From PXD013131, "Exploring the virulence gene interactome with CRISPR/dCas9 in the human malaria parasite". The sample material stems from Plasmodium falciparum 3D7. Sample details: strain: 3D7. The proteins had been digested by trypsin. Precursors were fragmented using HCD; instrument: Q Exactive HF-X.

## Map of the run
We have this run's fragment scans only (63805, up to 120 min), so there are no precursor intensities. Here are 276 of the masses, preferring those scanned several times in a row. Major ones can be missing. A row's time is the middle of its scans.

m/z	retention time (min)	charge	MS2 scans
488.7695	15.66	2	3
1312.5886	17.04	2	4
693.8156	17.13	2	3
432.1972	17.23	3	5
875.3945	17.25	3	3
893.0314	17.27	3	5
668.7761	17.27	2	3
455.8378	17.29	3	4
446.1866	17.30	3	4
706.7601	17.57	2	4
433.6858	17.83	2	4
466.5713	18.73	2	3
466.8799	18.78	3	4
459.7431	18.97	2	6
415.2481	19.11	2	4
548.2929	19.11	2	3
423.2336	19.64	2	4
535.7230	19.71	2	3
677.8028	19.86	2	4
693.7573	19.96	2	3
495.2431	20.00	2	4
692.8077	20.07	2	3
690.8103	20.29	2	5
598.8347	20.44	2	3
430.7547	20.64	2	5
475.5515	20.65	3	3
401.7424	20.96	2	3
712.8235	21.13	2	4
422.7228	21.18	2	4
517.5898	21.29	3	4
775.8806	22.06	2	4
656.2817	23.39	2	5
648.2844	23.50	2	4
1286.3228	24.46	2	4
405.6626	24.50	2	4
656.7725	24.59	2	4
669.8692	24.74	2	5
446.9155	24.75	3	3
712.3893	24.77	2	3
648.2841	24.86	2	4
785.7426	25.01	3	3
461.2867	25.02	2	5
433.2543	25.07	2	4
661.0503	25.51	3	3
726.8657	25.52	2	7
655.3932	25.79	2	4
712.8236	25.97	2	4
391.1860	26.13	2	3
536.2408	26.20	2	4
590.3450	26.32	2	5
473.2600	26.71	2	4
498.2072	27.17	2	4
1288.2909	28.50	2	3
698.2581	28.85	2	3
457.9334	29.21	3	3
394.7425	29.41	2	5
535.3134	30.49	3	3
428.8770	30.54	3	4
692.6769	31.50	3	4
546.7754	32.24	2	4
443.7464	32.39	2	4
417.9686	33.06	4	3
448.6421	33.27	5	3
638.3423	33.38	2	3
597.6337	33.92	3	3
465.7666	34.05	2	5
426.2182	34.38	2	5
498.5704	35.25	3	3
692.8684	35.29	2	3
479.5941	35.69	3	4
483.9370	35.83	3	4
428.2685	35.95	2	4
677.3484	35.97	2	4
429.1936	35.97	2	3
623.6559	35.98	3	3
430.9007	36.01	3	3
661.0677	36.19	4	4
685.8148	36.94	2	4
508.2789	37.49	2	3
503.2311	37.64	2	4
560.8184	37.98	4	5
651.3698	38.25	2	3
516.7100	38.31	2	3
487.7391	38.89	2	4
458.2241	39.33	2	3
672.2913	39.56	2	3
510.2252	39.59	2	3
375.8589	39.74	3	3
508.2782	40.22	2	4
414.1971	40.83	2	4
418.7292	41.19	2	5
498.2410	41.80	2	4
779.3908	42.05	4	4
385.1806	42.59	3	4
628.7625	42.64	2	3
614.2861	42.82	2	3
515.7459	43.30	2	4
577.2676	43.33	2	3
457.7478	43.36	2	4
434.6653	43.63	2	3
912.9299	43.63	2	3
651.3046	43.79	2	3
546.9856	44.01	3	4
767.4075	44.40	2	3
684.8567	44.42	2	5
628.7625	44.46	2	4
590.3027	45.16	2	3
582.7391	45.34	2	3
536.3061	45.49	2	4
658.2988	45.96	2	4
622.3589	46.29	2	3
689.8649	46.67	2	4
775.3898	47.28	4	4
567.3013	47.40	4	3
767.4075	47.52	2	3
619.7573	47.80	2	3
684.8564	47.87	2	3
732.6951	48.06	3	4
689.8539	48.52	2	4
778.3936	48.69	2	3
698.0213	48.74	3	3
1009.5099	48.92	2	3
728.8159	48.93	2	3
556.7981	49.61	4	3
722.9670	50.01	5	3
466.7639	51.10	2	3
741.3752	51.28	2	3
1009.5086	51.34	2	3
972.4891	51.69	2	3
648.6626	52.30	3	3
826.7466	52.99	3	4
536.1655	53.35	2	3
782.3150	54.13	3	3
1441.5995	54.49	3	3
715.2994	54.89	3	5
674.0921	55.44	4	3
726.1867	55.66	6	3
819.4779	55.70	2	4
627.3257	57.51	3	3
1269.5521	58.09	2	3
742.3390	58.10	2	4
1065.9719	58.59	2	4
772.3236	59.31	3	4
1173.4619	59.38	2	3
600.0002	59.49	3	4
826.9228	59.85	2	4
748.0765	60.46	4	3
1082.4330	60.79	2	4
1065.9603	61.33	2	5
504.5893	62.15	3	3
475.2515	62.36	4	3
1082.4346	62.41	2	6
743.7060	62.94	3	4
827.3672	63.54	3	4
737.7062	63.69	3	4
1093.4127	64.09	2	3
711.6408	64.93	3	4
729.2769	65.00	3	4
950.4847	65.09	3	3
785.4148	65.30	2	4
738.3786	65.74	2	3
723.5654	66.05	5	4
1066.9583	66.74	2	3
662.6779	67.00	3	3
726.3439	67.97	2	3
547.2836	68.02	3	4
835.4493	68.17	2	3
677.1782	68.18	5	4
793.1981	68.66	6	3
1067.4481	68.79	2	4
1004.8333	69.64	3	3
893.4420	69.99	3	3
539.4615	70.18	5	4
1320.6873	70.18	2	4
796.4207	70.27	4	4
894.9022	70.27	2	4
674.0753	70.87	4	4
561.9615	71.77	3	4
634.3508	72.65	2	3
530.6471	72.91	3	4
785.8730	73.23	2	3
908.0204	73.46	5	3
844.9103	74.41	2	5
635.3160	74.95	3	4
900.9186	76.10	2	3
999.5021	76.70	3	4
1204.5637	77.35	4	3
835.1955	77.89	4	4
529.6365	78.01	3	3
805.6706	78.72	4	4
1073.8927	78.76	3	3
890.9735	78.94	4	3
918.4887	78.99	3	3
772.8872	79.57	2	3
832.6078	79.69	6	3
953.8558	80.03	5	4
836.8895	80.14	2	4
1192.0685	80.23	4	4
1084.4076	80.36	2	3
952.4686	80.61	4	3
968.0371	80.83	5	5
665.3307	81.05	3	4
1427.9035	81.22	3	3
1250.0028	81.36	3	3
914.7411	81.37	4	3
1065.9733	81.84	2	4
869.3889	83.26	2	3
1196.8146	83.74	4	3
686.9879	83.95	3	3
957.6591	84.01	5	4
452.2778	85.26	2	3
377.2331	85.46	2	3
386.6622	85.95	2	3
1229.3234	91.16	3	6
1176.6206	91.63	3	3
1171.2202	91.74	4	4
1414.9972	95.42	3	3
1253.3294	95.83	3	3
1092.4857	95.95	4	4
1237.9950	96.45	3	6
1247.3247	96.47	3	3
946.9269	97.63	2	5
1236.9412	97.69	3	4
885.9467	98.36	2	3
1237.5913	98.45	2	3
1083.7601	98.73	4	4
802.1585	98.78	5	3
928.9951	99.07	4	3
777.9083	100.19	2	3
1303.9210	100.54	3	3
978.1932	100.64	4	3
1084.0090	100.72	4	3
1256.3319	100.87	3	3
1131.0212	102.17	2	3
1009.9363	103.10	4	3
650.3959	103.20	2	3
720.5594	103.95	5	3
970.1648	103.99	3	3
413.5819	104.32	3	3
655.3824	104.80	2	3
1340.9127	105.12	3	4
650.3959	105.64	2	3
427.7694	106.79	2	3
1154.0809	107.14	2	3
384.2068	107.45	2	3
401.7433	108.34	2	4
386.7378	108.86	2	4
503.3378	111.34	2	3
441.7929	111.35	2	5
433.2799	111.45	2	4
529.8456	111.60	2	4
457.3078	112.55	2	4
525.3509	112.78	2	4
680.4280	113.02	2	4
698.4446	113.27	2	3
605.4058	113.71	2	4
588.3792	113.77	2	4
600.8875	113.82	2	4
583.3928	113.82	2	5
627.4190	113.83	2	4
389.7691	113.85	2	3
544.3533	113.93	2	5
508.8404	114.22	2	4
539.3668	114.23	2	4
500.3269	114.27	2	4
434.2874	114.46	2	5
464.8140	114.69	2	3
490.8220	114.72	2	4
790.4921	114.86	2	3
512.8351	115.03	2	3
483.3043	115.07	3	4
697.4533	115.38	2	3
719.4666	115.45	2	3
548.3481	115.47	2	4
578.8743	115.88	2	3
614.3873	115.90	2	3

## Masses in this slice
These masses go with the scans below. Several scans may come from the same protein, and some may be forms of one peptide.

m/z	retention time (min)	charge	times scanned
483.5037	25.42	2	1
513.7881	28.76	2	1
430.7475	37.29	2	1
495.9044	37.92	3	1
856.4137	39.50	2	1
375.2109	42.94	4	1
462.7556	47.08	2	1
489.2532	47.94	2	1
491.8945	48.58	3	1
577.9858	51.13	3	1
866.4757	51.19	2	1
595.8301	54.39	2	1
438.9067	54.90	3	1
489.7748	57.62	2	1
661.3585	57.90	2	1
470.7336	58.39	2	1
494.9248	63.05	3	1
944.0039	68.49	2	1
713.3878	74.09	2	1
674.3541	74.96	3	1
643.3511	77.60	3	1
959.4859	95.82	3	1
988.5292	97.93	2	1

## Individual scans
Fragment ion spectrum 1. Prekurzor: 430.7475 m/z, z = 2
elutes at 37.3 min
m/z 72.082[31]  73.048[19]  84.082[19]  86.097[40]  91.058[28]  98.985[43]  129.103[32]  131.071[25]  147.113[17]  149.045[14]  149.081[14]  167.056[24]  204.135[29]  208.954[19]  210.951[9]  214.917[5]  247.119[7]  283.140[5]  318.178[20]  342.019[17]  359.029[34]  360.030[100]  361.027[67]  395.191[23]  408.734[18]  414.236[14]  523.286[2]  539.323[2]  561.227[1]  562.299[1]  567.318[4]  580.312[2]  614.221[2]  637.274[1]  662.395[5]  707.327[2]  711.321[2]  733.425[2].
Suggested sequence: no reliable match

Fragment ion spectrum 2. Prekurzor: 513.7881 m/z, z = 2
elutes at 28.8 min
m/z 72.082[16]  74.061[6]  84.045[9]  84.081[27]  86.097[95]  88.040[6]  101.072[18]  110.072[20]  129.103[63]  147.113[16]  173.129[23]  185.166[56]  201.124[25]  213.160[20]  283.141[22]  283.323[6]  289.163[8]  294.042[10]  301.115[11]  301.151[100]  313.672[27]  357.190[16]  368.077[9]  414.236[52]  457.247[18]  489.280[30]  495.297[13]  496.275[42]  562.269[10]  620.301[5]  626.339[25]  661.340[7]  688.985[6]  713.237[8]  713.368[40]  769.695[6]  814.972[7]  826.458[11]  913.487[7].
Suggested sequence: LSLSHSLNR
Reliability: secure
Source protein: Nucleolar protein 5, putative (PF3D7_1008800, Q8IJV7)
Marked peaks:
m/z 72.082[16] [?]  74.061[6] [?]  84.045[9] [?]  84.081[27] [?]  86.097[95] [L/I immonium]  88.040[6] [?]  101.072[18] [?]  110.072[20] [H immonium]  129.103[63] [?]  147.113[16] [?]  173.129[23] [a2]  185.166[56] [?]  201.124[25] [b2]  213.160[20] [?]  283.141[22] [?]  283.323[6] [?]  289.163[8] [y2]  294.042[10] [?]  301.115[11] [?]  301.151[100] [?]  313.672[27] [y5^2]  357.190[16] [y6^2]  368.077[9] [?]  414.236[52] [?]  457.247[18] [y8^2]  489.280[30] [y4]  495.297[13] [?]  496.275[42] [?]  562.269[10] [?]  620.301[5] [?]  626.339[25] [y5]  661.340[7] [?]  688.985[6] [?]  713.237[8] [?]  713.368[40] [y6]  769.695[6] [?]  814.972[7] [?]  826.458[11] [y7]  913.487[7] [y8].

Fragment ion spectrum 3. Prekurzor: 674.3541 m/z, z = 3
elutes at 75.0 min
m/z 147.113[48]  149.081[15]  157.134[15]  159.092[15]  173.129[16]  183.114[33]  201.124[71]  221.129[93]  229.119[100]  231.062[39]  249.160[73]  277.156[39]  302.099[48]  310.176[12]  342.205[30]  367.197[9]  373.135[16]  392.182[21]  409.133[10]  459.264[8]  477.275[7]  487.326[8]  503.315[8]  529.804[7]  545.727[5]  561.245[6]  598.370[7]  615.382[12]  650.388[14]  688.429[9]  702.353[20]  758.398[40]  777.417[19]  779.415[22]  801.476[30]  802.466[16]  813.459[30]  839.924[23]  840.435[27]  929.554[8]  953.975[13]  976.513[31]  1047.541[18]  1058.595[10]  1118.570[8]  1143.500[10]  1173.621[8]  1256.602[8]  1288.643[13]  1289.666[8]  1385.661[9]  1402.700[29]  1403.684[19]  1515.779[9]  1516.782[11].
Suggested sequence: LDLYINDDEKWQNIIK at M+1
Reliability: secure
Source protein: Uncharacterized J domain-containing protein PF3D7_1401100 (PF14_0013, Q8IM77)
Marked peaks:
m/z 147.113[48] [y1]  149.081[15] [?]  157.134[15] [?]  159.092[15] [W immonium]  173.129[16] [?]  183.114[33] [?]  201.124[71] [a2]  221.129[93] [?]  229.119[100] [b2]  231.062[39] [?]  249.160[73] [?]  277.156[39] [?]  302.099[48] [?]  310.176[12] [?]  342.205[30] [b3]  367.197[9] [?]  373.135[16] [?]  392.182[21] [internal DLY]  409.133[10] [?]  459.264[8] [?]  477.275[7] [?]  487.326[8] [y4]  503.315[8] [?]  529.804[7] [y8^2]  545.727[5] [?]  561.245[6] [?]  598.370[7] [?]  615.382[12] [y5]  650.388[14] [?]  688.429[9] [?]  702.353[20] [?]  758.398[40] [y12^2]  777.417[19] [?]  779.415[22] [?]  801.476[30] [y6]  802.466[16] [?]  813.459[30] [?]  839.924[23] [y13^2]  840.435[27] [?]  929.554[8] [y7]  953.975[13] [y15^2]  976.513[31] [?]  1047.541[18] [?]  1058.595[10] [y8]  1118.570[8] [?]  1143.500[10] [?]  1173.621[8] [y9]  1256.602[8] [?]  1288.643[13] [y10]  1289.666[8] [?]  1385.661[9] [y11-NH3]  1402.700[29] [y11]  1403.684[19] [?]  1515.779[9] [y12]  1516.782[11] [y12 13C].

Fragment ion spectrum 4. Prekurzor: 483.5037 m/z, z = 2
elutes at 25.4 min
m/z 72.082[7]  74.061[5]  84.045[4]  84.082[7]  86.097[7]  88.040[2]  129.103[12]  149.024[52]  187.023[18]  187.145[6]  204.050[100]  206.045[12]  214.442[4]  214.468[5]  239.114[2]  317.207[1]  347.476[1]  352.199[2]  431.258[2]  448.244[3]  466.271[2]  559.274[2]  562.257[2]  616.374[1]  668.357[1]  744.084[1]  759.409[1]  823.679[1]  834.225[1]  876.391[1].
Suggested sequence: none found

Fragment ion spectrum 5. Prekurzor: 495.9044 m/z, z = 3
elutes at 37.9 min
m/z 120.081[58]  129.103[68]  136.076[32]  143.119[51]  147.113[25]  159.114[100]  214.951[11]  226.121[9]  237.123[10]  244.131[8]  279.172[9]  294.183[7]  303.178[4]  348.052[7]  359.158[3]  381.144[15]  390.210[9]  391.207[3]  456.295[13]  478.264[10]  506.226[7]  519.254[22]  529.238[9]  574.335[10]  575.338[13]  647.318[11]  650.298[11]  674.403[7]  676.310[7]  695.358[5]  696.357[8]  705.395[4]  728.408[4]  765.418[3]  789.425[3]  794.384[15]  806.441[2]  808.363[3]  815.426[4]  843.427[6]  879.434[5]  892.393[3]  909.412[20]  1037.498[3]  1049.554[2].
Suggested sequence: SVFDKDFQESQR
Reliability: secure
Source protein: Plasma membrane protein 1, putative (PF3D7_0908000, C0H524)
Marked peaks:
m/z 120.081[58] [F immonium]  129.103[68] [?]  136.076[32] [?]  143.119[51] [?]  147.113[25] [?]  159.114[100] [a2]  214.951[11] [?]  226.121[9] [?]  237.123[10] [?]  244.131[8] [internal DK]  279.172[9] [?]  294.183[7] [?]  303.178[4] [y2]  348.052[7] [?]  359.158[3] [internal DKD]  381.144[15] [?]  390.210[9] [y3]  391.207[3] [?]  456.295[13] [?]  478.264[10] [?]  506.226[7] [internal FDKD]  519.254[22] [y4]  529.238[9] [?]  574.335[10] [?]  575.338[13] [?]  647.318[11] [y5]  650.298[11] [y10^2]  674.403[7] [?]  676.310[7] [?]  695.358[5] [?]  696.357[8] [?]  705.395[4] [?]  728.408[4] [?]  765.418[3] [?]  789.425[3] [?]  794.384[15] [y6]  806.441[2] [?]  808.363[3] [?]  815.426[4] [?]  843.427[6] [?]  879.434[5] [?]  892.393[3] [y7-NH3]  909.412[20] [y7]  1037.498[3] [y8]  1049.554[2] [?].

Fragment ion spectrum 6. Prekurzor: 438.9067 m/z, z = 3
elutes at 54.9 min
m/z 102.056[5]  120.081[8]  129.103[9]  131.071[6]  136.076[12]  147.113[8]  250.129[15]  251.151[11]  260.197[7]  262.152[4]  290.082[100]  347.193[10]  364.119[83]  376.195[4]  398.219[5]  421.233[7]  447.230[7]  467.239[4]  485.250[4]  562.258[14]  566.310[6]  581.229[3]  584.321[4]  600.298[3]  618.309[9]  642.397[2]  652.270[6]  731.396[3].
Suggested sequence: LHFSVLENDLK
Reliability: secure
Source protein: Mitochondrial-processing peptidase subunit alpha, putative (PF3D7_0523100, Q8I3N3)
Marked peaks:
m/z 102.056[5] [E immonium]  120.081[8] [F immonium]  129.103[9] [y1-H2O]  131.071[6] [?]  136.076[12] [?]  147.113[8] [y1]  250.129[15] [?]  251.151[11] [b2]  260.197[7] [y2]  262.152[4] [?]  290.082[100] [?]  347.193[10] [?]  364.119[83] [?]  376.195[4] [?]  398.219[5] [b3]  421.233[7] [?]  447.230[7] [?]  467.239[4] [b4-H2O]  485.250[4] [b4]  562.258[14] [?]  566.310[6] [b5-H2O]  581.229[3] [?]  584.321[4] [b5]  600.298[3] [y5-H2O]  618.309[9] [y5]  642.397[2] [?]  652.270[6] [?]  731.396[3] [y6].

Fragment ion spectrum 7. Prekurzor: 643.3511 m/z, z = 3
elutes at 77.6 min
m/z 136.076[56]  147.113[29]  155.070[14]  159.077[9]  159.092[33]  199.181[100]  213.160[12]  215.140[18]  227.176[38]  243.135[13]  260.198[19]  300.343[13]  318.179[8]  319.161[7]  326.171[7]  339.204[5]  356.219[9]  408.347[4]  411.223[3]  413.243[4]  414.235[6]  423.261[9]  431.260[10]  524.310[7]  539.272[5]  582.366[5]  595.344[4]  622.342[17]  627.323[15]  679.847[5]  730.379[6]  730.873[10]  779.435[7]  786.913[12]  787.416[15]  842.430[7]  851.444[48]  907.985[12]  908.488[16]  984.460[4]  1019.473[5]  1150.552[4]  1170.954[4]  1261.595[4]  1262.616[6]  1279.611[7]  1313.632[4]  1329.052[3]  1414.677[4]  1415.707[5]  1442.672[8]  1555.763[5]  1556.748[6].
Suggested sequence: LLELTDYRESLATYLK
Reliability: secure
Source protein: Nucleolar protein 5, putative (PF3D7_1008800, Q8IJV7)
Marked peaks:
m/z 136.076[56] [Y immonium]  147.113[29] [y1]  155.070[14] [?]  159.077[9] [?]  159.092[33] [?]  199.181[100] [a2]  213.160[12] [?]  215.140[18] [internal LT]  227.176[38] [b2]  243.135[13] [internal LE]  260.198[19] [y2]  300.343[13] [?]  318.179[8] [?]  319.161[7] [?]  326.171[7] [?]  339.204[5] [?]  356.219[9] [b3]  408.347[4] [?]  411.223[3] [?]  413.243[4] [?]  414.235[6] [?]  423.261[9] [y3]  431.260[10] [?]  524.310[7] [y4]  539.272[5] [?]  582.366[5] [?]  595.344[4] [y5]  622.342[17] [y10^2]  627.323[15] [?]  679.847[5] [?]  730.379[6] [y12^2]  730.873[10] [?]  779.435[7] [?]  786.913[12] [y13^2]  787.416[15] [y13^2 13C]  842.430[7] [y14-H2O^2]  851.444[48] [y14^2]  907.985[12] [y15^2]  908.488[16] [y15^2 13C]  984.460[4] [?]  1019.473[5] [?]  1150.552[4] [?]  1170.954[4] [?]  1261.595[4] [?]  1262.616[6] [?]  1279.611[7] [?]  1313.632[4] [?]  1329.052[3] [?]  1414.677[4] [?]  1415.707[5] [?]  1442.672[8] [?]  1555.763[5] [?]  1556.748[6] [?].

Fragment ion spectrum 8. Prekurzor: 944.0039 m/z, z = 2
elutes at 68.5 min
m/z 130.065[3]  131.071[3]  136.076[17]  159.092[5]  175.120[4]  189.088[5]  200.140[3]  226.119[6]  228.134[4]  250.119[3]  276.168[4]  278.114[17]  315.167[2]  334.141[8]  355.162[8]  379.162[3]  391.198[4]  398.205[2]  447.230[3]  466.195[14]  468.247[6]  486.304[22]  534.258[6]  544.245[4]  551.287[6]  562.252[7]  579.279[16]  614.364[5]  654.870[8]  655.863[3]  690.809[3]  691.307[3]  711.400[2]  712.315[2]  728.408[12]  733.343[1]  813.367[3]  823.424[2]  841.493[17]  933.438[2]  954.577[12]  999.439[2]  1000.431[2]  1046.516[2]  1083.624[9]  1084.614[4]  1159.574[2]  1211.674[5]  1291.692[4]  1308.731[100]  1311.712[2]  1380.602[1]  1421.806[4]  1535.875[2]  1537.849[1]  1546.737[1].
Suggested sequence: KM(+15.99)IEPILLMDPMQRR
Reliability: outside chance
Source protein: Regulator of chromosome condensation, putative (PF3D7_0418600, Q8I1Q1), if the peptide is right
Marked peaks:
m/z 130.065[3] [?]  131.071[3] [?]  136.076[17] [?]  159.092[5] [?]  175.120[4] [y1]  189.088[5] [?]  200.140[3] [?]  226.119[6] [?]  228.134[4] [?]  250.119[3] [?]  276.168[4] [?]  278.114[17] [?]  315.167[2] [?]  334.141[8] [?]  355.162[8] [?]  379.162[3] [?]  391.198[4] [?]  398.205[2] [?]  447.230[3] [?]  466.195[14] [?]  468.247[6] [?]  486.304[22] [?]  534.258[6] [?]  544.245[4] [?]  551.287[6] [?]  562.252[7] [?]  579.279[16] [?]  614.364[5] [?]  654.870[8] [?]  655.863[3] [?]  690.809[3] [?]  691.307[3] [?]  711.400[2] [?]  712.315[2] [?]  728.408[12] [b6]  733.343[1] [?]  813.367[3] [?]  823.424[2] [?]  841.493[17] [b7]  933.438[2] [y7]  954.577[12] [b8]  999.439[2] [?]  1000.431[2] [?]  1046.516[2] [?]  1083.624[9] [?]  1084.614[4] [?]  1159.574[2] [?]  1211.674[5] [?]  1291.692[4] [?]  1308.731[100] [?]  1311.712[2] [?]  1380.602[1] [?]  1421.806[4] [?]  1535.875[2] [?]  1537.849[1] [?]  1546.737[1] [?].

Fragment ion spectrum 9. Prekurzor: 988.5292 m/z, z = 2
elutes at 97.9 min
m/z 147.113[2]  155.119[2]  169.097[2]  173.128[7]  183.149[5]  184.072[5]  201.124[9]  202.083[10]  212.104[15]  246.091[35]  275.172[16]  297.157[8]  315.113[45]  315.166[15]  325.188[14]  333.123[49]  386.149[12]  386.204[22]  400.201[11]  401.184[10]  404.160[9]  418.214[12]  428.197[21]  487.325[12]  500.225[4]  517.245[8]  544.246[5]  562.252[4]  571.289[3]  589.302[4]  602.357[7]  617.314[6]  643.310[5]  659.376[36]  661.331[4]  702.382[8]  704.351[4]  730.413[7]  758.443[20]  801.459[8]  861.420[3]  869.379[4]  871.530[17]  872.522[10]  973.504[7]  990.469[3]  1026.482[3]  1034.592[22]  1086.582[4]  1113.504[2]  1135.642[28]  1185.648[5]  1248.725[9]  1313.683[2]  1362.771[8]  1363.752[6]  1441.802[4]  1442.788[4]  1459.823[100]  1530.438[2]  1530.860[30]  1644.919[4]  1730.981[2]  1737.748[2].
Suggested sequence: MNSIAPNLTYLVGDLVGAK
Reliability: secure
Source protein: Nucleolar protein 5, putative (PF3D7_1008800, Q8IJV7)
Marked peaks:
m/z 147.113[2] [y1]  155.119[2] [?]  169.097[2] [internal AP]  173.128[7] [?]  183.149[5] [?]  184.072[5] [internal NS-H2O]  201.124[9] [y2-NH3]  202.083[10] [internal NS]  212.104[15] [internal PN]  246.091[35] [b2]  275.172[16] [y3]  297.157[8] [internal NSI-H2O]  315.113[45] [b3-H2O]  315.166[15] [internal NSI]  325.188[14] [internal PNL]  333.123[49] [b3]  386.149[12] [?]  386.204[22] [internal NSIA]  400.201[11] [?]  401.184[10] [?]  404.160[9] [?]  418.214[12] [?]  428.197[21] [b4-H2O]  487.325[12] [y5]  500.225[4] [?]  517.245[8] [b5]  544.246[5] [?]  562.252[4] [?]  571.289[3] [?]  589.302[4] [internal PNLTY]  602.357[7] [y6]  617.314[6] [?]  643.310[5] [?]  659.376[36] [y7]  661.331[4] [?]  702.382[8] [internal PNLTYL]  704.351[4] [?]  730.413[7] [y14^2]  758.443[20] [y8]  801.459[8] [?]  861.420[3] [?]  869.379[4] [?]  871.530[17] [y9]  872.522[10] [?]  973.504[7] [?]  990.469[3] [?]  1026.482[3] [?]  1034.592[22] [y10]  1086.582[4] [?]  1113.504[2] [?]  1135.642[28] [y11]  1185.648[5] [?]  1248.725[9] [y12]  1313.683[2] [?]  1362.771[8] [y13]  1363.752[6] [?]  1441.802[4] [y14-H2O]  1442.788[4] [y14-NH3]  1459.823[100] [y14]  1530.438[2] [?]  1530.860[30] [y15]  1644.919[4] [?]  1730.981[2] [y17]  1737.748[2] [?].

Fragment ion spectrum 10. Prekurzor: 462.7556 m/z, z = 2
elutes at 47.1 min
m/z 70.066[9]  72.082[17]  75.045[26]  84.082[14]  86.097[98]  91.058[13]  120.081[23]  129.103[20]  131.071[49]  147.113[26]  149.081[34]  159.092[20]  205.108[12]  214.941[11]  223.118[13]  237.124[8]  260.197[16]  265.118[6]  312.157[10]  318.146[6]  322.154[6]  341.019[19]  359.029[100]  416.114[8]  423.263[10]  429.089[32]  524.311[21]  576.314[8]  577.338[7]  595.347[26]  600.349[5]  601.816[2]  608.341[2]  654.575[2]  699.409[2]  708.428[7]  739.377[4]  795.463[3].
Compared with scan 7, this peptide measures about 1003.53 Da lighter. Recurring here: scan 7's y1, y2, y3, y4 and y5.
Suggested sequence: ESLATYLK
Reliability: secure
Source protein: Nucleolar protein 5, putative (PF3D7_1008800, Q8IJV7)
Marked peaks:
m/z 70.066[9] [?]  72.082[17] [?]  75.045[26] [?]  84.082[14] [K-NH3 immonium]  86.097[98] [L/I immonium]  91.058[13] [?]  120.081[23] [?]  129.103[20] [y1-H2O]  131.071[49] [?]  147.113[26] [y1]  149.081[34] [?]  159.092[20] [?]  205.108[12] [?]  214.941[11] [?]  223.118[13] [?]  237.124[8] [?]  260.197[16] [y2]  265.118[6] [?]  312.157[10] [b3-H2O]  318.146[6] [?]  322.154[6] [?]  341.019[19] [?]  359.029[100] [?]  416.114[8] [?]  423.263[10] [y3]  429.089[32] [?]  524.311[21] [y4]  576.314[8] [?]  577.338[7] [y5-H2O]  595.347[26] [y5]  600.349[5] [?]  601.816[2] [?]  608.341[2] [?]  654.575[2] [?]  699.409[2] [?]  708.428[7] [y6]  739.377[4] [?]  795.463[3] [y7].

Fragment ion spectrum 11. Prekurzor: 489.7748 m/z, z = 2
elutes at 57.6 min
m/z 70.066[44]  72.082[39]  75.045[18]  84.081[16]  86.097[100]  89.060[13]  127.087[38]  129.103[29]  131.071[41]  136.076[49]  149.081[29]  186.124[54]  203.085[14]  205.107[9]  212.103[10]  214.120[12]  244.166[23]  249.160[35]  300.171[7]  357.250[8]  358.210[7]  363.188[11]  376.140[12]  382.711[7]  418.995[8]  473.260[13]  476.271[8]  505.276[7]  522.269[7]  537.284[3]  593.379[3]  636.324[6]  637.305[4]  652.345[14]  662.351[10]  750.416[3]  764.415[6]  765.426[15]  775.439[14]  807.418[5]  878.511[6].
Suggested sequence: NVLFFNPK
Reliability: secure
Source protein: Regulator of chromosome condensation, putative (PF3D7_0418600, Q8I1Q1)
Marked peaks:
m/z 70.066[44] [P immonium]  72.082[39] [V immonium]  75.045[18] [?]  84.081[16] [K-NH3 immonium]  86.097[100] [L/I immonium]  89.060[13] [?]  127.087[38] [?]  129.103[29] [y1-H2O]  131.071[41] [?]  136.076[49] [?]  149.081[29] [?]  186.124[54] [a2]  203.085[14] [?]  205.107[9] [?]  212.103[10] [internal NP]  214.120[12] [b2]  244.166[23] [y2]  249.160[35] [?]  300.171[7] [?]  357.250[8] [?]  358.210[7] [y3]  363.188[11] [?]  376.140[12] [?]  382.711[7] [?]  418.995[8] [?]  473.260[13] [?]  476.271[8] [?]  505.276[7] [y4]  522.269[7] [internal LFFN]  537.284[3] [?]  593.379[3] [?]  636.324[6] [?]  637.305[4] [?]  652.345[14] [y5]  662.351[10] [?]  750.416[3] [?]  764.415[6] [?]  765.426[15] [y6]  775.439[14] [?]  807.418[5] [?]  878.511[6] [?].

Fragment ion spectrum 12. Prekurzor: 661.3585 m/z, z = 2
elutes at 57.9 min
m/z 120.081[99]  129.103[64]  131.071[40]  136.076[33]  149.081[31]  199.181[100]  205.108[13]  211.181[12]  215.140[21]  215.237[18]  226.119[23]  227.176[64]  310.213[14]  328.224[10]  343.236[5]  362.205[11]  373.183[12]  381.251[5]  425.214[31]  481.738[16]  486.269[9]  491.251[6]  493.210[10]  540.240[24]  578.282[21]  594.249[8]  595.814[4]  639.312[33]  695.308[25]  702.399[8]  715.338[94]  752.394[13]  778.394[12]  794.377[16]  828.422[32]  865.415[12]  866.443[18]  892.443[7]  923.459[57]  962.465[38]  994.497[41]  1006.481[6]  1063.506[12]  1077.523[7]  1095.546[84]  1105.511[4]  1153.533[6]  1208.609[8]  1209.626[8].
Suggested sequence: ILTAGNLVDSYR
Reliability: secure
Source protein: DNA-(apurinic or apyrimidinic site) endonuclease (APE1, O97240)
Marked peaks:
m/z 120.081[99] [?]  129.103[64] [?]  131.071[40] [?]  136.076[33] [Y immonium]  149.081[31] [?]  199.181[100] [a2]  205.108[13] [?]  211.181[12] [?]  215.140[21] [internal LT]  215.237[18] [?]  226.119[23] [?]  227.176[64] [b2]  310.213[14] [b3-H2O]  328.224[10] [b3]  343.236[5] [?]  362.205[11] [?]  373.183[12] [?]  381.251[5] [b4-H2O]  425.214[31] [y3]  481.738[16] [?]  486.269[9] [?]  491.251[6] [?]  493.210[10] [?]  540.240[24] [y4]  578.282[21] [?]  594.249[8] [?]  595.814[4] [y11-H2O^2]  639.312[33] [y5]  695.308[25] [?]  702.399[8] [?]  715.338[94] [?]  752.394[13] [y6]  778.394[12] [?]  794.377[16] [?]  828.422[32] [?]  865.415[12] [?]  866.443[18] [y7]  892.443[7] [?]  923.459[57] [y8]  962.465[38] [?]  994.497[41] [y9]  1006.481[6] [?]  1063.506[12] [?]  1077.523[7] [y10-H2O]  1095.546[84] [y10]  1105.511[4] [?]  1153.533[6] [?]  1208.609[8] [?]  1209.626[8] [?].

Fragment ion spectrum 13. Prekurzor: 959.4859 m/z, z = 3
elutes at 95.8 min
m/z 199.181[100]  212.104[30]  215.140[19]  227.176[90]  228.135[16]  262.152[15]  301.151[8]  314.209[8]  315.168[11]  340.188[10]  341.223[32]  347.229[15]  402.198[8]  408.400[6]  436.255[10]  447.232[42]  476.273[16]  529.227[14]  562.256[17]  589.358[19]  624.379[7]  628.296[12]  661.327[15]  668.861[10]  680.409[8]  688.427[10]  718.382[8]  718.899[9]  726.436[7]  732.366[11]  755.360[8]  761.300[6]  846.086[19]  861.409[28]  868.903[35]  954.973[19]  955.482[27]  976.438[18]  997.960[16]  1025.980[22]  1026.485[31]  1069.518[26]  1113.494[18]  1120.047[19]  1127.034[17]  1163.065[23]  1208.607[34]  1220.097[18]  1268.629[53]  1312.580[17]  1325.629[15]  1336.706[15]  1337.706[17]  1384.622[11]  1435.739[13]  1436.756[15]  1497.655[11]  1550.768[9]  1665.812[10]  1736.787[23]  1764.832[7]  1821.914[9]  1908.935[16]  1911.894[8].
Suggested sequence: LLNPNSTEVSGVDDVKDFEEVIESLK
Reliability: secure
Source protein: Myosin-A (MyoA, Q8IDR3)
Marked peaks:
m/z 199.181[100] [a2]  212.104[30] [internal NP]  215.140[19] [?]  227.176[90] [b2]  228.135[16] [internal LN]  262.152[15] [?]  301.151[8] [?]  314.209[8] [?]  315.168[11] [?]  340.188[10] [?]  341.223[32] [b3]  347.229[15] [y3]  402.198[8] [?]  408.400[6] [?]  436.255[10] [?]  447.232[42] [?]  476.273[16] [y4]  529.227[14] [internal PNSTE]  562.256[17] [?]  589.358[19] [y5]  624.379[7] [?]  628.296[12] [internal PNSTEV]  661.327[15] [?]  668.861[10] [y11^2]  680.409[8] [?]  688.427[10] [y6]  718.382[8] [y12^2]  718.899[9] [?]  726.436[7] [?]  732.366[11] [?]  755.360[8] [?]  761.300[6] [?]  846.086[19] [y23^3]  861.409[28] [?]  868.903[35] [?]  954.973[19] [y17^2]  955.482[27] [y17^2 13C]  976.438[18] [?]  997.960[16] [?]  1025.980[22] [?]  1026.485[31] [?]  1069.518[26] [?]  1113.494[18] [?]  1120.047[19] [?]  1127.034[17] [?]  1163.065[23] [y21^2]  1208.607[34] [y10]  1220.097[18] [y22^2]  1268.629[53] [y23^2]  1312.580[17] [?]  1325.629[15] [y24^2]  1336.706[15] [y11]  1337.706[17] [y11 13C]  1384.622[11] [?]  1435.739[13] [y12]  1436.756[15] [?]  1497.655[11] [?]  1550.768[9] [y13]  1665.812[10] [y14]  1736.787[23] [?]  1764.832[7] [?]  1821.914[9] [y16]  1908.935[16] [y17]  1911.894[8] [?].

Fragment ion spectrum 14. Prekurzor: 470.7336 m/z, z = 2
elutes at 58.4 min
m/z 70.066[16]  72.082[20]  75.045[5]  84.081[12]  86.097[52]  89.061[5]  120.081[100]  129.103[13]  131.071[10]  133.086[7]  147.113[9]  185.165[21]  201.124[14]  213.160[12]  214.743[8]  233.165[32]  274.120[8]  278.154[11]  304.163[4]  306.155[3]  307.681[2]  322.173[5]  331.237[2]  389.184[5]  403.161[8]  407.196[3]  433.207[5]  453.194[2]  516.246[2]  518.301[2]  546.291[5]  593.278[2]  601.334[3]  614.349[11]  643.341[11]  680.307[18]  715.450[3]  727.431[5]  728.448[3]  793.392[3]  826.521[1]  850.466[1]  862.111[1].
Suggested sequence: FLSWEMK
Reliability: secure
Source protein: Mitochondrial-processing peptidase subunit alpha, putative (PF3D7_0523100, Q8I3N3)
Marked peaks:
m/z 70.066[16] [?]  72.082[20] [?]  75.045[5] [?]  84.081[12] [K-NH3 immonium]  86.097[52] [L/I immonium]  89.061[5] [?]  120.081[100] [F immonium]  129.103[13] [y1-H2O]  131.071[10] [?]  133.086[7] [?]  147.113[9] [y1]  185.165[21] [?]  201.124[14] [internal LS]  213.160[12] [?]  214.743[8] [?]  233.165[32] [a2]  274.120[8] [internal SW]  278.154[11] [y2]  304.163[4] [?]  306.155[3] [?]  307.681[2] [?]  322.173[5] [?]  331.237[2] [?]  389.184[5] [y3-H2O]  403.161[8] [internal SWE]  407.196[3] [y3]  433.207[5] [?]  453.194[2] [?]  516.246[2] [internal LSWE]  518.301[2] [?]  546.291[5] [?]  593.278[2] [y4]  601.334[3] [?]  614.349[11] [?]  643.341[11] [?]  680.307[18] [y5]  715.450[3] [?]  727.431[5] [?]  728.448[3] [?]  793.392[3] [y6]  826.521[1] [?]  850.466[1] [?]  862.111[1] [?].
Probable co-eluting peptide: KEIFTFPIEER (3+, m/z 470.25): y2 at 304.163, y3 at 433.207, b4 at 518.301, y4 at 546.291, y5 at 643.341

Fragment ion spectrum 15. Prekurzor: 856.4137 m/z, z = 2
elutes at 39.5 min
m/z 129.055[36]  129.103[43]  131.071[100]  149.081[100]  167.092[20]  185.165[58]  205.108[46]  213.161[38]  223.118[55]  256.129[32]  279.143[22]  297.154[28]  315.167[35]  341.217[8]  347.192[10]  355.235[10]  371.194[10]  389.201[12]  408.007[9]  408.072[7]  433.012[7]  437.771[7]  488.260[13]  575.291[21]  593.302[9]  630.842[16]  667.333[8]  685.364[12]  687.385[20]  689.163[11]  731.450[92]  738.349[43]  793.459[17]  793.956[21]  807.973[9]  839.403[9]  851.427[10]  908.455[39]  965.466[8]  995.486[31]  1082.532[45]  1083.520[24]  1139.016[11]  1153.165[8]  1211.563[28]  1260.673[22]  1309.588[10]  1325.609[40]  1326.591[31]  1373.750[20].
Suggested sequence: VSSINESSGIYSGQAGR
Reliability: secure
Source protein: Protein phosphatase 2C (Q8I895)
Marked peaks:
m/z 129.055[36] [?]  129.103[43] [?]  131.071[100] [?]  149.081[100] [?]  167.092[20] [?]  185.165[58] [?]  205.108[46] [?]  213.161[38] [?]  223.118[55] [?]  256.129[32] [b3-H2O]  279.143[22] [?]  297.154[28] [internal SIN-H2O]  315.167[35] [internal SIN]  341.217[8] [?]  347.192[10] [?]  355.235[10] [?]  371.194[10] [?]  389.201[12] [?]  408.007[9] [?]  408.072[7] [?]  433.012[7] [?]  437.771[7] [?]  488.260[13] [y5]  575.291[21] [y6]  593.302[9] [?]  630.842[16] [?]  667.333[8] [?]  685.364[12] [?]  687.385[20] [?]  689.163[11] [?]  731.450[92] [?]  738.349[43] [y7]  793.459[17] [?]  793.956[21] [?]  807.973[9] [?]  839.403[9] [?]  851.427[10] [y8]  908.455[39] [y9]  965.466[8] [?]  995.486[31] [y10]  1082.532[45] [y11]  1083.520[24] [?]  1139.016[11] [?]  1153.165[8] [?]  1211.563[28] [y12]  1260.673[22] [?]  1309.588[10] [?]  1325.609[40] [y13]  1326.591[31] [?]  1373.750[20] [?].

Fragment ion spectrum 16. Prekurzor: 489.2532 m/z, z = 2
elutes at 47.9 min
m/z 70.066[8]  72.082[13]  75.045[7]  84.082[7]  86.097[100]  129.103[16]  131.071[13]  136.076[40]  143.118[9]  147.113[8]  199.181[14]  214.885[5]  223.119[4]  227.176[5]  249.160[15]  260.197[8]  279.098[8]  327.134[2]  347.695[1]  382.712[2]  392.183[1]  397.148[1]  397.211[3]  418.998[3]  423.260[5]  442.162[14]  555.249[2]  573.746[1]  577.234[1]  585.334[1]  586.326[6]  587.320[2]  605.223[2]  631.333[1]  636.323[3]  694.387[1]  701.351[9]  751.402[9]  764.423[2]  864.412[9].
Suggested sequence: IYDYYLK
Reliability: probable
Source protein: Serine-repeat antigen protein 5 (SERA5, Q9TY95)
Marked peaks:
m/z 70.066[8] [?]  72.082[13] [?]  75.045[7] [?]  84.082[7] [K-NH3 immonium]  86.097[100] [L/I immonium]  129.103[16] [y1-H2O]  131.071[13] [?]  136.076[40] [Y immonium]  143.118[9] [?]  147.113[8] [y1]  199.181[14] [?]  214.885[5] [?]  223.119[4] [?]  227.176[5] [?]  249.160[15] [a2]  260.197[8] [y2]  279.098[8] [internal YD]  327.134[2] [internal YY]  347.695[1] [?]  382.712[2] [?]  392.183[1] [b3]  397.148[1] [?]  397.211[3] [?]  418.998[3] [?]  423.260[5] [y3]  442.162[14] [internal YDY]  555.249[2] [b4]  573.746[1] [?]  577.234[1] [?]  585.334[1] [?]  586.326[6] [y4]  587.320[2] [?]  605.223[2] [internal YDYY]  631.333[1] [?]  636.323[3] [?]  694.387[1] [?]  701.351[9] [y5]  751.402[9] [?]  764.423[2] [?]  864.412[9] [y6].

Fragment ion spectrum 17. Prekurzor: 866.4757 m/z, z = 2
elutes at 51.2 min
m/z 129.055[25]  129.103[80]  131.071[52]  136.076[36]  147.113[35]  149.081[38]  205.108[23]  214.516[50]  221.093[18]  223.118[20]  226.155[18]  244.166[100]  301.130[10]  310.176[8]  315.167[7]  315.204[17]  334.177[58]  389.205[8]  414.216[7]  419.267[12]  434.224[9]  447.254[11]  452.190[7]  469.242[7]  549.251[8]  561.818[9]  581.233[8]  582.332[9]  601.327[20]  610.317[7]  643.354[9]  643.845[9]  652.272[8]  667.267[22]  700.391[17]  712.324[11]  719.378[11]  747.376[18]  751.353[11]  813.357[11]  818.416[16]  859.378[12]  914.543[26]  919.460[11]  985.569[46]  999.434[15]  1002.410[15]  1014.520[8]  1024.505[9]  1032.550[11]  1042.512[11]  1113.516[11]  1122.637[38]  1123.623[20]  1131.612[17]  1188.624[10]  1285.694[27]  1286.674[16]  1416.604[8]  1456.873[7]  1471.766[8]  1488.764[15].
Suggested sequence: YGLIYHATLVGQTAPK
Reliability: secure
Source protein: Nucleolar protein 5, putative (PF3D7_1008800, Q8IJV7)
Marked peaks:
m/z 129.055[25] [?]  129.103[80] [y1-H2O]  131.071[52] [?]  136.076[36] [Y immonium]  147.113[35] [y1]  149.081[38] [?]  205.108[23] [?]  214.516[50] [?]  221.093[18] [b2]  223.118[20] [?]  226.155[18] [y2-H2O]  244.166[100] [y2]  301.130[10] [internal YH]  310.176[8] [?]  315.167[7] [?]  315.204[17] [y3]  334.177[58] [b3]  389.205[8] [?]  414.216[7] [internal IYH]  419.267[12] [a4]  434.224[9] [?]  447.254[11] [b4]  452.190[7] [?]  469.242[7] [?]  549.251[8] [?]  561.818[9] [y11^2]  581.233[8] [?]  582.332[9] [a5]  601.327[20] [y6]  610.317[7] [b5]  643.354[9] [y12^2]  643.845[9] [?]  652.272[8] [?]  667.267[22] [?]  700.391[17] [y7]  712.324[11] [?]  719.378[11] [?]  747.376[18] [b6]  751.353[11] [?]  813.357[11] [?]  818.416[16] [b7]  859.378[12] [?]  914.543[26] [y9]  919.460[11] [b8]  985.569[46] [y10]  999.434[15] [?]  1002.410[15] [?]  1014.520[8] [?]  1024.505[9] [?]  1032.550[11] [b9]  1042.512[11] [?]  1113.516[11] [?]  1122.637[38] [y11]  1123.623[20] [?]  1131.612[17] [b10]  1188.624[10] [b11]  1285.694[27] [y12]  1286.674[16] [?]  1416.604[8] [?]  1456.873[7] [?]  1471.766[8] [b14-NH3]  1488.764[15] [b14].

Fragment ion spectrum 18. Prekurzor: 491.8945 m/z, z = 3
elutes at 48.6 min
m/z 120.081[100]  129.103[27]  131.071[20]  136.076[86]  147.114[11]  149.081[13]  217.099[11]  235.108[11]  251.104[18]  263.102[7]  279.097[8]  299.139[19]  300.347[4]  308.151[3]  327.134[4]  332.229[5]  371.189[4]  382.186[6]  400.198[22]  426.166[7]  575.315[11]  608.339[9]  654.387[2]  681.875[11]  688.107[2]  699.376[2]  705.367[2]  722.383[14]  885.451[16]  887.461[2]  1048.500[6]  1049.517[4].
Suggested sequence: FDYYYFNEGKK
Reliability: secure
Source protein: Mitochondrial-processing peptidase subunit alpha, putative (PF3D7_0523100, Q8I3N3)
Marked peaks:
m/z 120.081[100] [F immonium]  129.103[27] [y1-H2O]  131.071[20] [?]  136.076[86] [Y immonium]  147.114[11] [y1]  149.081[13] [?]  217.099[11] [?]  235.108[11] [a2]  251.104[18] [internal DY-CO]  263.102[7] [b2]  279.097[8] [internal DY]  299.139[19] [internal YY-CO]  300.347[4] [?]  308.151[3] [?]  327.134[4] [internal YY]  332.229[5] [y3]  371.189[4] [?]  382.186[6] [?]  400.198[22] [?]  426.166[7] [b3]  575.315[11] [y5]  608.339[9] [?]  654.387[2] [?]  681.875[11] [?]  688.107[2] [?]  699.376[2] [?]  705.367[2] [?]  722.383[14] [y6]  885.451[16] [y7]  887.461[2] [?]  1048.500[6] [y8]  1049.517[4] [?].

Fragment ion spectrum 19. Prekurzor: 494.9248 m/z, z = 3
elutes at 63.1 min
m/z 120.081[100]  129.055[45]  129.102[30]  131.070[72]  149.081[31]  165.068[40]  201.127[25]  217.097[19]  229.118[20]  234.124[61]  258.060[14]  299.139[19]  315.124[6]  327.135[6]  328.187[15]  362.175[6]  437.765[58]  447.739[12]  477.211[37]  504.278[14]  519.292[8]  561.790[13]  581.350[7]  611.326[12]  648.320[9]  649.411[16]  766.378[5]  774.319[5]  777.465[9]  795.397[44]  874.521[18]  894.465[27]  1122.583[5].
Suggested sequence: NFVDIVFERESK
Reliability: secure
Source protein: Myosin-A (MyoA, Q8IDR3)
Marked peaks:
m/z 120.081[100] [F immonium]  129.055[45] [?]  129.102[30] [y1-H2O]  131.070[72] [?]  149.081[31] [?]  165.068[40] [?]  201.127[25] [?]  217.097[19] [?]  229.118[20] [?]  234.124[61] [a2]  258.060[14] [?]  299.139[19] [?]  315.124[6] [?]  327.135[6] [?]  328.187[15] [internal VDI]  362.175[6] [?]  437.765[58] [?]  447.739[12] [y7^2]  477.211[37] [?]  504.278[14] [y8^2]  519.292[8] [y4]  561.790[13] [y9^2]  581.350[7] [?]  611.326[12] [y10^2]  648.320[9] [y5]  649.411[16] [?]  766.378[5] [?]  774.319[5] [?]  777.465[9] [?]  795.397[44] [y6]  874.521[18] [?]  894.465[27] [y7]  1122.583[5] [y9].

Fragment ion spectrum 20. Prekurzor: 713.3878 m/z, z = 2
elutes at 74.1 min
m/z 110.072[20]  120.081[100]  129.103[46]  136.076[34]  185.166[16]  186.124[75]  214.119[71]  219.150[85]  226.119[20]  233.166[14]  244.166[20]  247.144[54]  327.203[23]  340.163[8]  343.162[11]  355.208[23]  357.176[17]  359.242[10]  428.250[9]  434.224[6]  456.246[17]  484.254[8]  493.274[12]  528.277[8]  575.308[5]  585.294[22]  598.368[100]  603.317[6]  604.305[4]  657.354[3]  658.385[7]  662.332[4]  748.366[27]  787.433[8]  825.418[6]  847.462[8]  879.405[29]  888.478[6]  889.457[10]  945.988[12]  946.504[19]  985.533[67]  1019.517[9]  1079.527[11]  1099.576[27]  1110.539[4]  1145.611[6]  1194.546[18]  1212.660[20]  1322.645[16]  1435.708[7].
Suggested sequence: NVLNPTEALDALR
Reliability: secure
Source protein: Syntaxin-binding protein, putative (PF3D7_0613700, C6KSX9)
Marked peaks:
m/z 110.072[20] [?]  120.081[100] [?]  129.103[46] [?]  136.076[34] [?]  185.166[16] [?]  186.124[75] [a2]  214.119[71] [b2]  219.150[85] [?]  226.119[20] [?]  233.166[14] [?]  244.166[20] [?]  247.144[54] [?]  327.203[23] [b3]  340.163[8] [?]  343.162[11] [?]  355.208[23] [?]  357.176[17] [?]  359.242[10] [y3]  428.250[9] [?]  434.224[6] [?]  456.246[17] [?]  484.254[8] [?]  493.274[12] [y9^2]  528.277[8] [?]  575.308[5] [?]  585.294[22] [?]  598.368[100] [?]  603.317[6] [?]  604.305[4] [?]  657.354[3] [?]  658.385[7] [y6]  662.332[4] [?]  748.366[27] [?]  787.433[8] [y7]  825.418[6] [?]  847.462[8] [?]  879.405[29] [?]  888.478[6] [y8]  889.457[10] [?]  945.988[12] [?]  946.504[19] [?]  985.533[67] [y9]  1019.517[9] [?]  1079.527[11] [?]  1099.576[27] [y10]  1110.539[4] [?]  1145.611[6] [?]  1194.546[18] [?]  1212.660[20] [y11]  1322.645[16] [?]  1435.708[7] [?].
Probable co-eluting peptide: VFLENVIKDSIMYTEHAK (3+, m/z 713.04): b2 at 247.144, y3 at 355.208, y4 at 484.254, b5 at 603.317, y6 at 748.366, y7 at 879.405, y9 at 1079.527, y10 at 1194.546, y11 at 1322.645

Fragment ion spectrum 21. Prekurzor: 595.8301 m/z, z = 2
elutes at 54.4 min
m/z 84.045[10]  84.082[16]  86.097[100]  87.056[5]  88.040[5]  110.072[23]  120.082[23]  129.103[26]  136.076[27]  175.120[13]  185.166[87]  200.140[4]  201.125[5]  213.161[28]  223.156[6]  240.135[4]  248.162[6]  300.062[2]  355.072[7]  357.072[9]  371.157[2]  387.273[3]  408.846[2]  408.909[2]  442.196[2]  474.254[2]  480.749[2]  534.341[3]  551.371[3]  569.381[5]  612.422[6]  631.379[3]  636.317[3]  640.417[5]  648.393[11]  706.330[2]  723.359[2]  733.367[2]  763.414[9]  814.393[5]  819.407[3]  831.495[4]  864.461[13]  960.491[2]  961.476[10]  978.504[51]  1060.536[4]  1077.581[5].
Suggested sequence: IVNTDNFLVR
Reliability: secure
Source protein: Prefoldin subunit 5, putative (PF3D7_1128100, Q8II82)
Marked peaks:
m/z 84.045[10] [?]  84.082[16] [?]  86.097[100] [L/I immonium]  87.056[5] [N immonium]  88.040[5] [D immonium]  110.072[23] [?]  120.082[23] [F immonium]  129.103[26] [?]  136.076[27] [?]  175.120[13] [y1]  185.166[87] [a2]  200.140[4] [?]  201.125[5] [?]  213.161[28] [b2]  223.156[6] [?]  240.135[4] [?]  248.162[6] [?]  300.062[2] [?]  355.072[7] [?]  357.072[9] [?]  371.157[2] [?]  387.273[3] [y3]  408.846[2] [?]  408.909[2] [?]  442.196[2] [?]  474.254[2] [?]  480.749[2] [y8-H2O^2]  534.341[3] [y4]  551.371[3] [?]  569.381[5] [?]  612.422[6] [?]  631.379[3] [?]  636.317[3] [?]  640.417[5] [?]  648.393[11] [?]  706.330[2] [?]  723.359[2] [?]  733.367[2] [?]  763.414[9] [y6]  814.393[5] [?]  819.407[3] [?]  831.495[4] [?]  864.461[13] [y7]  960.491[2] [y8-H2O]  961.476[10] [y8-NH3]  978.504[51] [y8]  1060.536[4] [?]  1077.581[5] [y9].

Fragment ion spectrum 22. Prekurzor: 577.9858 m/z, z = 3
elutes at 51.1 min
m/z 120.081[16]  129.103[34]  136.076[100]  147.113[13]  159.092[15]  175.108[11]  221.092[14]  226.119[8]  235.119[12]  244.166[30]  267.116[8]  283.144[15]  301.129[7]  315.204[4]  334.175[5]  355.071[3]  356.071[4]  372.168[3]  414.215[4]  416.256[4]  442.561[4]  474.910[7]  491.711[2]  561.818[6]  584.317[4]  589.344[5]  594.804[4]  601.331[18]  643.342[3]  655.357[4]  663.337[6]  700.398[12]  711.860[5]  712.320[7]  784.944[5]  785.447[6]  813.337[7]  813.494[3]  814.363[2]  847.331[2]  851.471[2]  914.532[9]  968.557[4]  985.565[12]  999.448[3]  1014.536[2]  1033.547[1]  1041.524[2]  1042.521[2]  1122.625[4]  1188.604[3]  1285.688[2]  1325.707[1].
Same neutral mass as scan 17, at another charge and at about the same time. Recurring here: scan 17's y6, y7, y9, y10, y11, y11^2, y12 and y12^2.
Suggested sequence: YGLIYHATLVGQTAPK
Reliability: secure
Source protein: Nucleolar protein 5, putative (PF3D7_1008800, Q8IJV7)
Marked peaks:
m/z 120.081[16] [?]  129.103[34] [y1-H2O]  136.076[100] [Y immonium]  147.113[13] [y1]  159.092[15] [?]  175.108[11] [?]  221.092[14] [b2]  226.119[8] [?]  235.119[12] [?]  244.166[30] [y2]  267.116[8] [?]  283.144[15] [?]  301.129[7] [internal YH]  315.204[4] [y3]  334.175[5] [b3]  355.071[3] [?]  356.071[4] [?]  372.168[3] [internal YHA]  414.215[4] [internal IYH]  416.256[4] [y4]  442.561[4] [?]  474.910[7] [?]  491.711[2] [?]  561.818[6] [y11^2]  584.317[4] [?]  589.344[5] [?]  594.804[4] [?]  601.331[18] [y6]  643.342[3] [y12^2]  655.357[4] [?]  663.337[6] [?]  700.398[12] [y7]  711.860[5] [?]  712.320[7] [?]  784.944[5] [y15^2]  785.447[6] [y15^2 13C]  813.337[7] [?]  813.494[3] [y8]  814.363[2] [?]  847.331[2] [?]  851.471[2] [?]  914.532[9] [y9]  968.557[4] [y10-NH3]  985.565[12] [y10]  999.448[3] [?]  1014.536[2] [b9-H2O]  1033.547[1] [?]  1041.524[2] [?]  1042.521[2] [?]  1122.625[4] [y11]  1188.604[3] [?]  1285.688[2] [y12]  1325.707[1] [?].

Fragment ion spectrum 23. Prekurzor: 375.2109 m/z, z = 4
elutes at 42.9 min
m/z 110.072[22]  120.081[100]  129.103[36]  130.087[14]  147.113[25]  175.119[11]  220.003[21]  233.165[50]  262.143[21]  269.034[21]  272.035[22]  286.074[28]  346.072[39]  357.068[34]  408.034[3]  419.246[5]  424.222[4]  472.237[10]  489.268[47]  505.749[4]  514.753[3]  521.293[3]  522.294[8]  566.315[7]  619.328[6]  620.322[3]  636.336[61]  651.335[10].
Suggested sequence: no peptide assigned

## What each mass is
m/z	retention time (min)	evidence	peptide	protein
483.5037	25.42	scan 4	unassigned	-
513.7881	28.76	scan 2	LSLSHSLNR	Nucleolar protein 5, putative (Q8IJV7)
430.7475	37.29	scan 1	unassigned	-
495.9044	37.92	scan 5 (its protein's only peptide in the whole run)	SVFDKDFQESQR	Plasma membrane protein 1, putative (C0H524) (rests on one peptide)
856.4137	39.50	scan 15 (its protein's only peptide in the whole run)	VSSINESSGIYSGQAGR	Protein phosphatase 2C (Q8I895) (rests on one peptide)
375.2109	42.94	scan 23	unassigned	-
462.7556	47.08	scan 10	ESLATYLK	Nucleolar protein 5, putative (Q8IJV7)
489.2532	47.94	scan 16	IYDYYLK	SERA5
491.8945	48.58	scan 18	FDYYYFNEGKK	Mitochondrial-processing peptidase subunit alpha, putative (Q8I3N3)
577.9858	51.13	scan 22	YGLIYHATLVGQTAPK	Nucleolar protein 5, putative (Q8IJV7)
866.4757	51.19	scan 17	YGLIYHATLVGQTAPK	Nucleolar protein 5, putative (Q8IJV7)
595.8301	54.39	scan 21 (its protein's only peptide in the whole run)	IVNTDNFLVR	Prefoldin subunit 5, putative (Q8II82) (rests on one peptide)
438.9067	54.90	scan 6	LHFSVLENDLK	Mitochondrial-processing peptidase subunit alpha, putative (Q8I3N3)
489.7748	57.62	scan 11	NVLFFNPK	Regulator of chromosome condensation, putative (Q8I1Q1)
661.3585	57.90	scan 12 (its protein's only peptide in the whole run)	ILTAGNLVDSYR	APE1 (rests on one peptide)
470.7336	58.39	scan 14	FLSWEMK	Mitochondrial-processing peptidase subunit alpha, putative (Q8I3N3)
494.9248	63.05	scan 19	NFVDIVFERESK	MyoA
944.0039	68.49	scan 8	KM(+15.99)IEPILLMDPMQRR (only a guess)	Regulator of chromosome condensation, putative (Q8I1Q1), if the peptide is right
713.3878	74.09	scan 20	NVLNPTEALDALR	Syntaxin-binding protein, putative (C6KSX9)
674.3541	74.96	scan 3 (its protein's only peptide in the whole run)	LDLYINDDEKWQNIIK at M+1	PF14_0013 (rests on one peptide)
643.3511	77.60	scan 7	LLELTDYRESLATYLK	Nucleolar protein 5, putative (Q8IJV7)
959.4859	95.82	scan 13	LLNPNSTEVSGVDDVKDFEEVIESLK	MyoA
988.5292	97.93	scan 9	MNSIAPNLTYLVGDLVGAK	Nucleolar protein 5, putative (Q8IJV7)

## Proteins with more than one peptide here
- Scans 2, 7, 9, 10, 17 and 22: 5 peptides of Nucleolar protein 5, putative (PF3D7_1008800, Q8IJV7). These scans cover residues 143-151, 264-279, 282-300 and 341-356 of its 469 residues.
- Scans 6, 14 and 18: 3 peptides of Mitochondrial-processing peptidase subunit alpha, putative (PF3D7_0523100, Q8I3N3). These scans cover residues 63-73, 101-111 and 213-219 of its 534 residues.
- Scans 13 and 19: 2 peptides of Myosin-A (MyoA, Q8IDR3). These scans cover residues 315-340 and 496-507 of its 818 residues.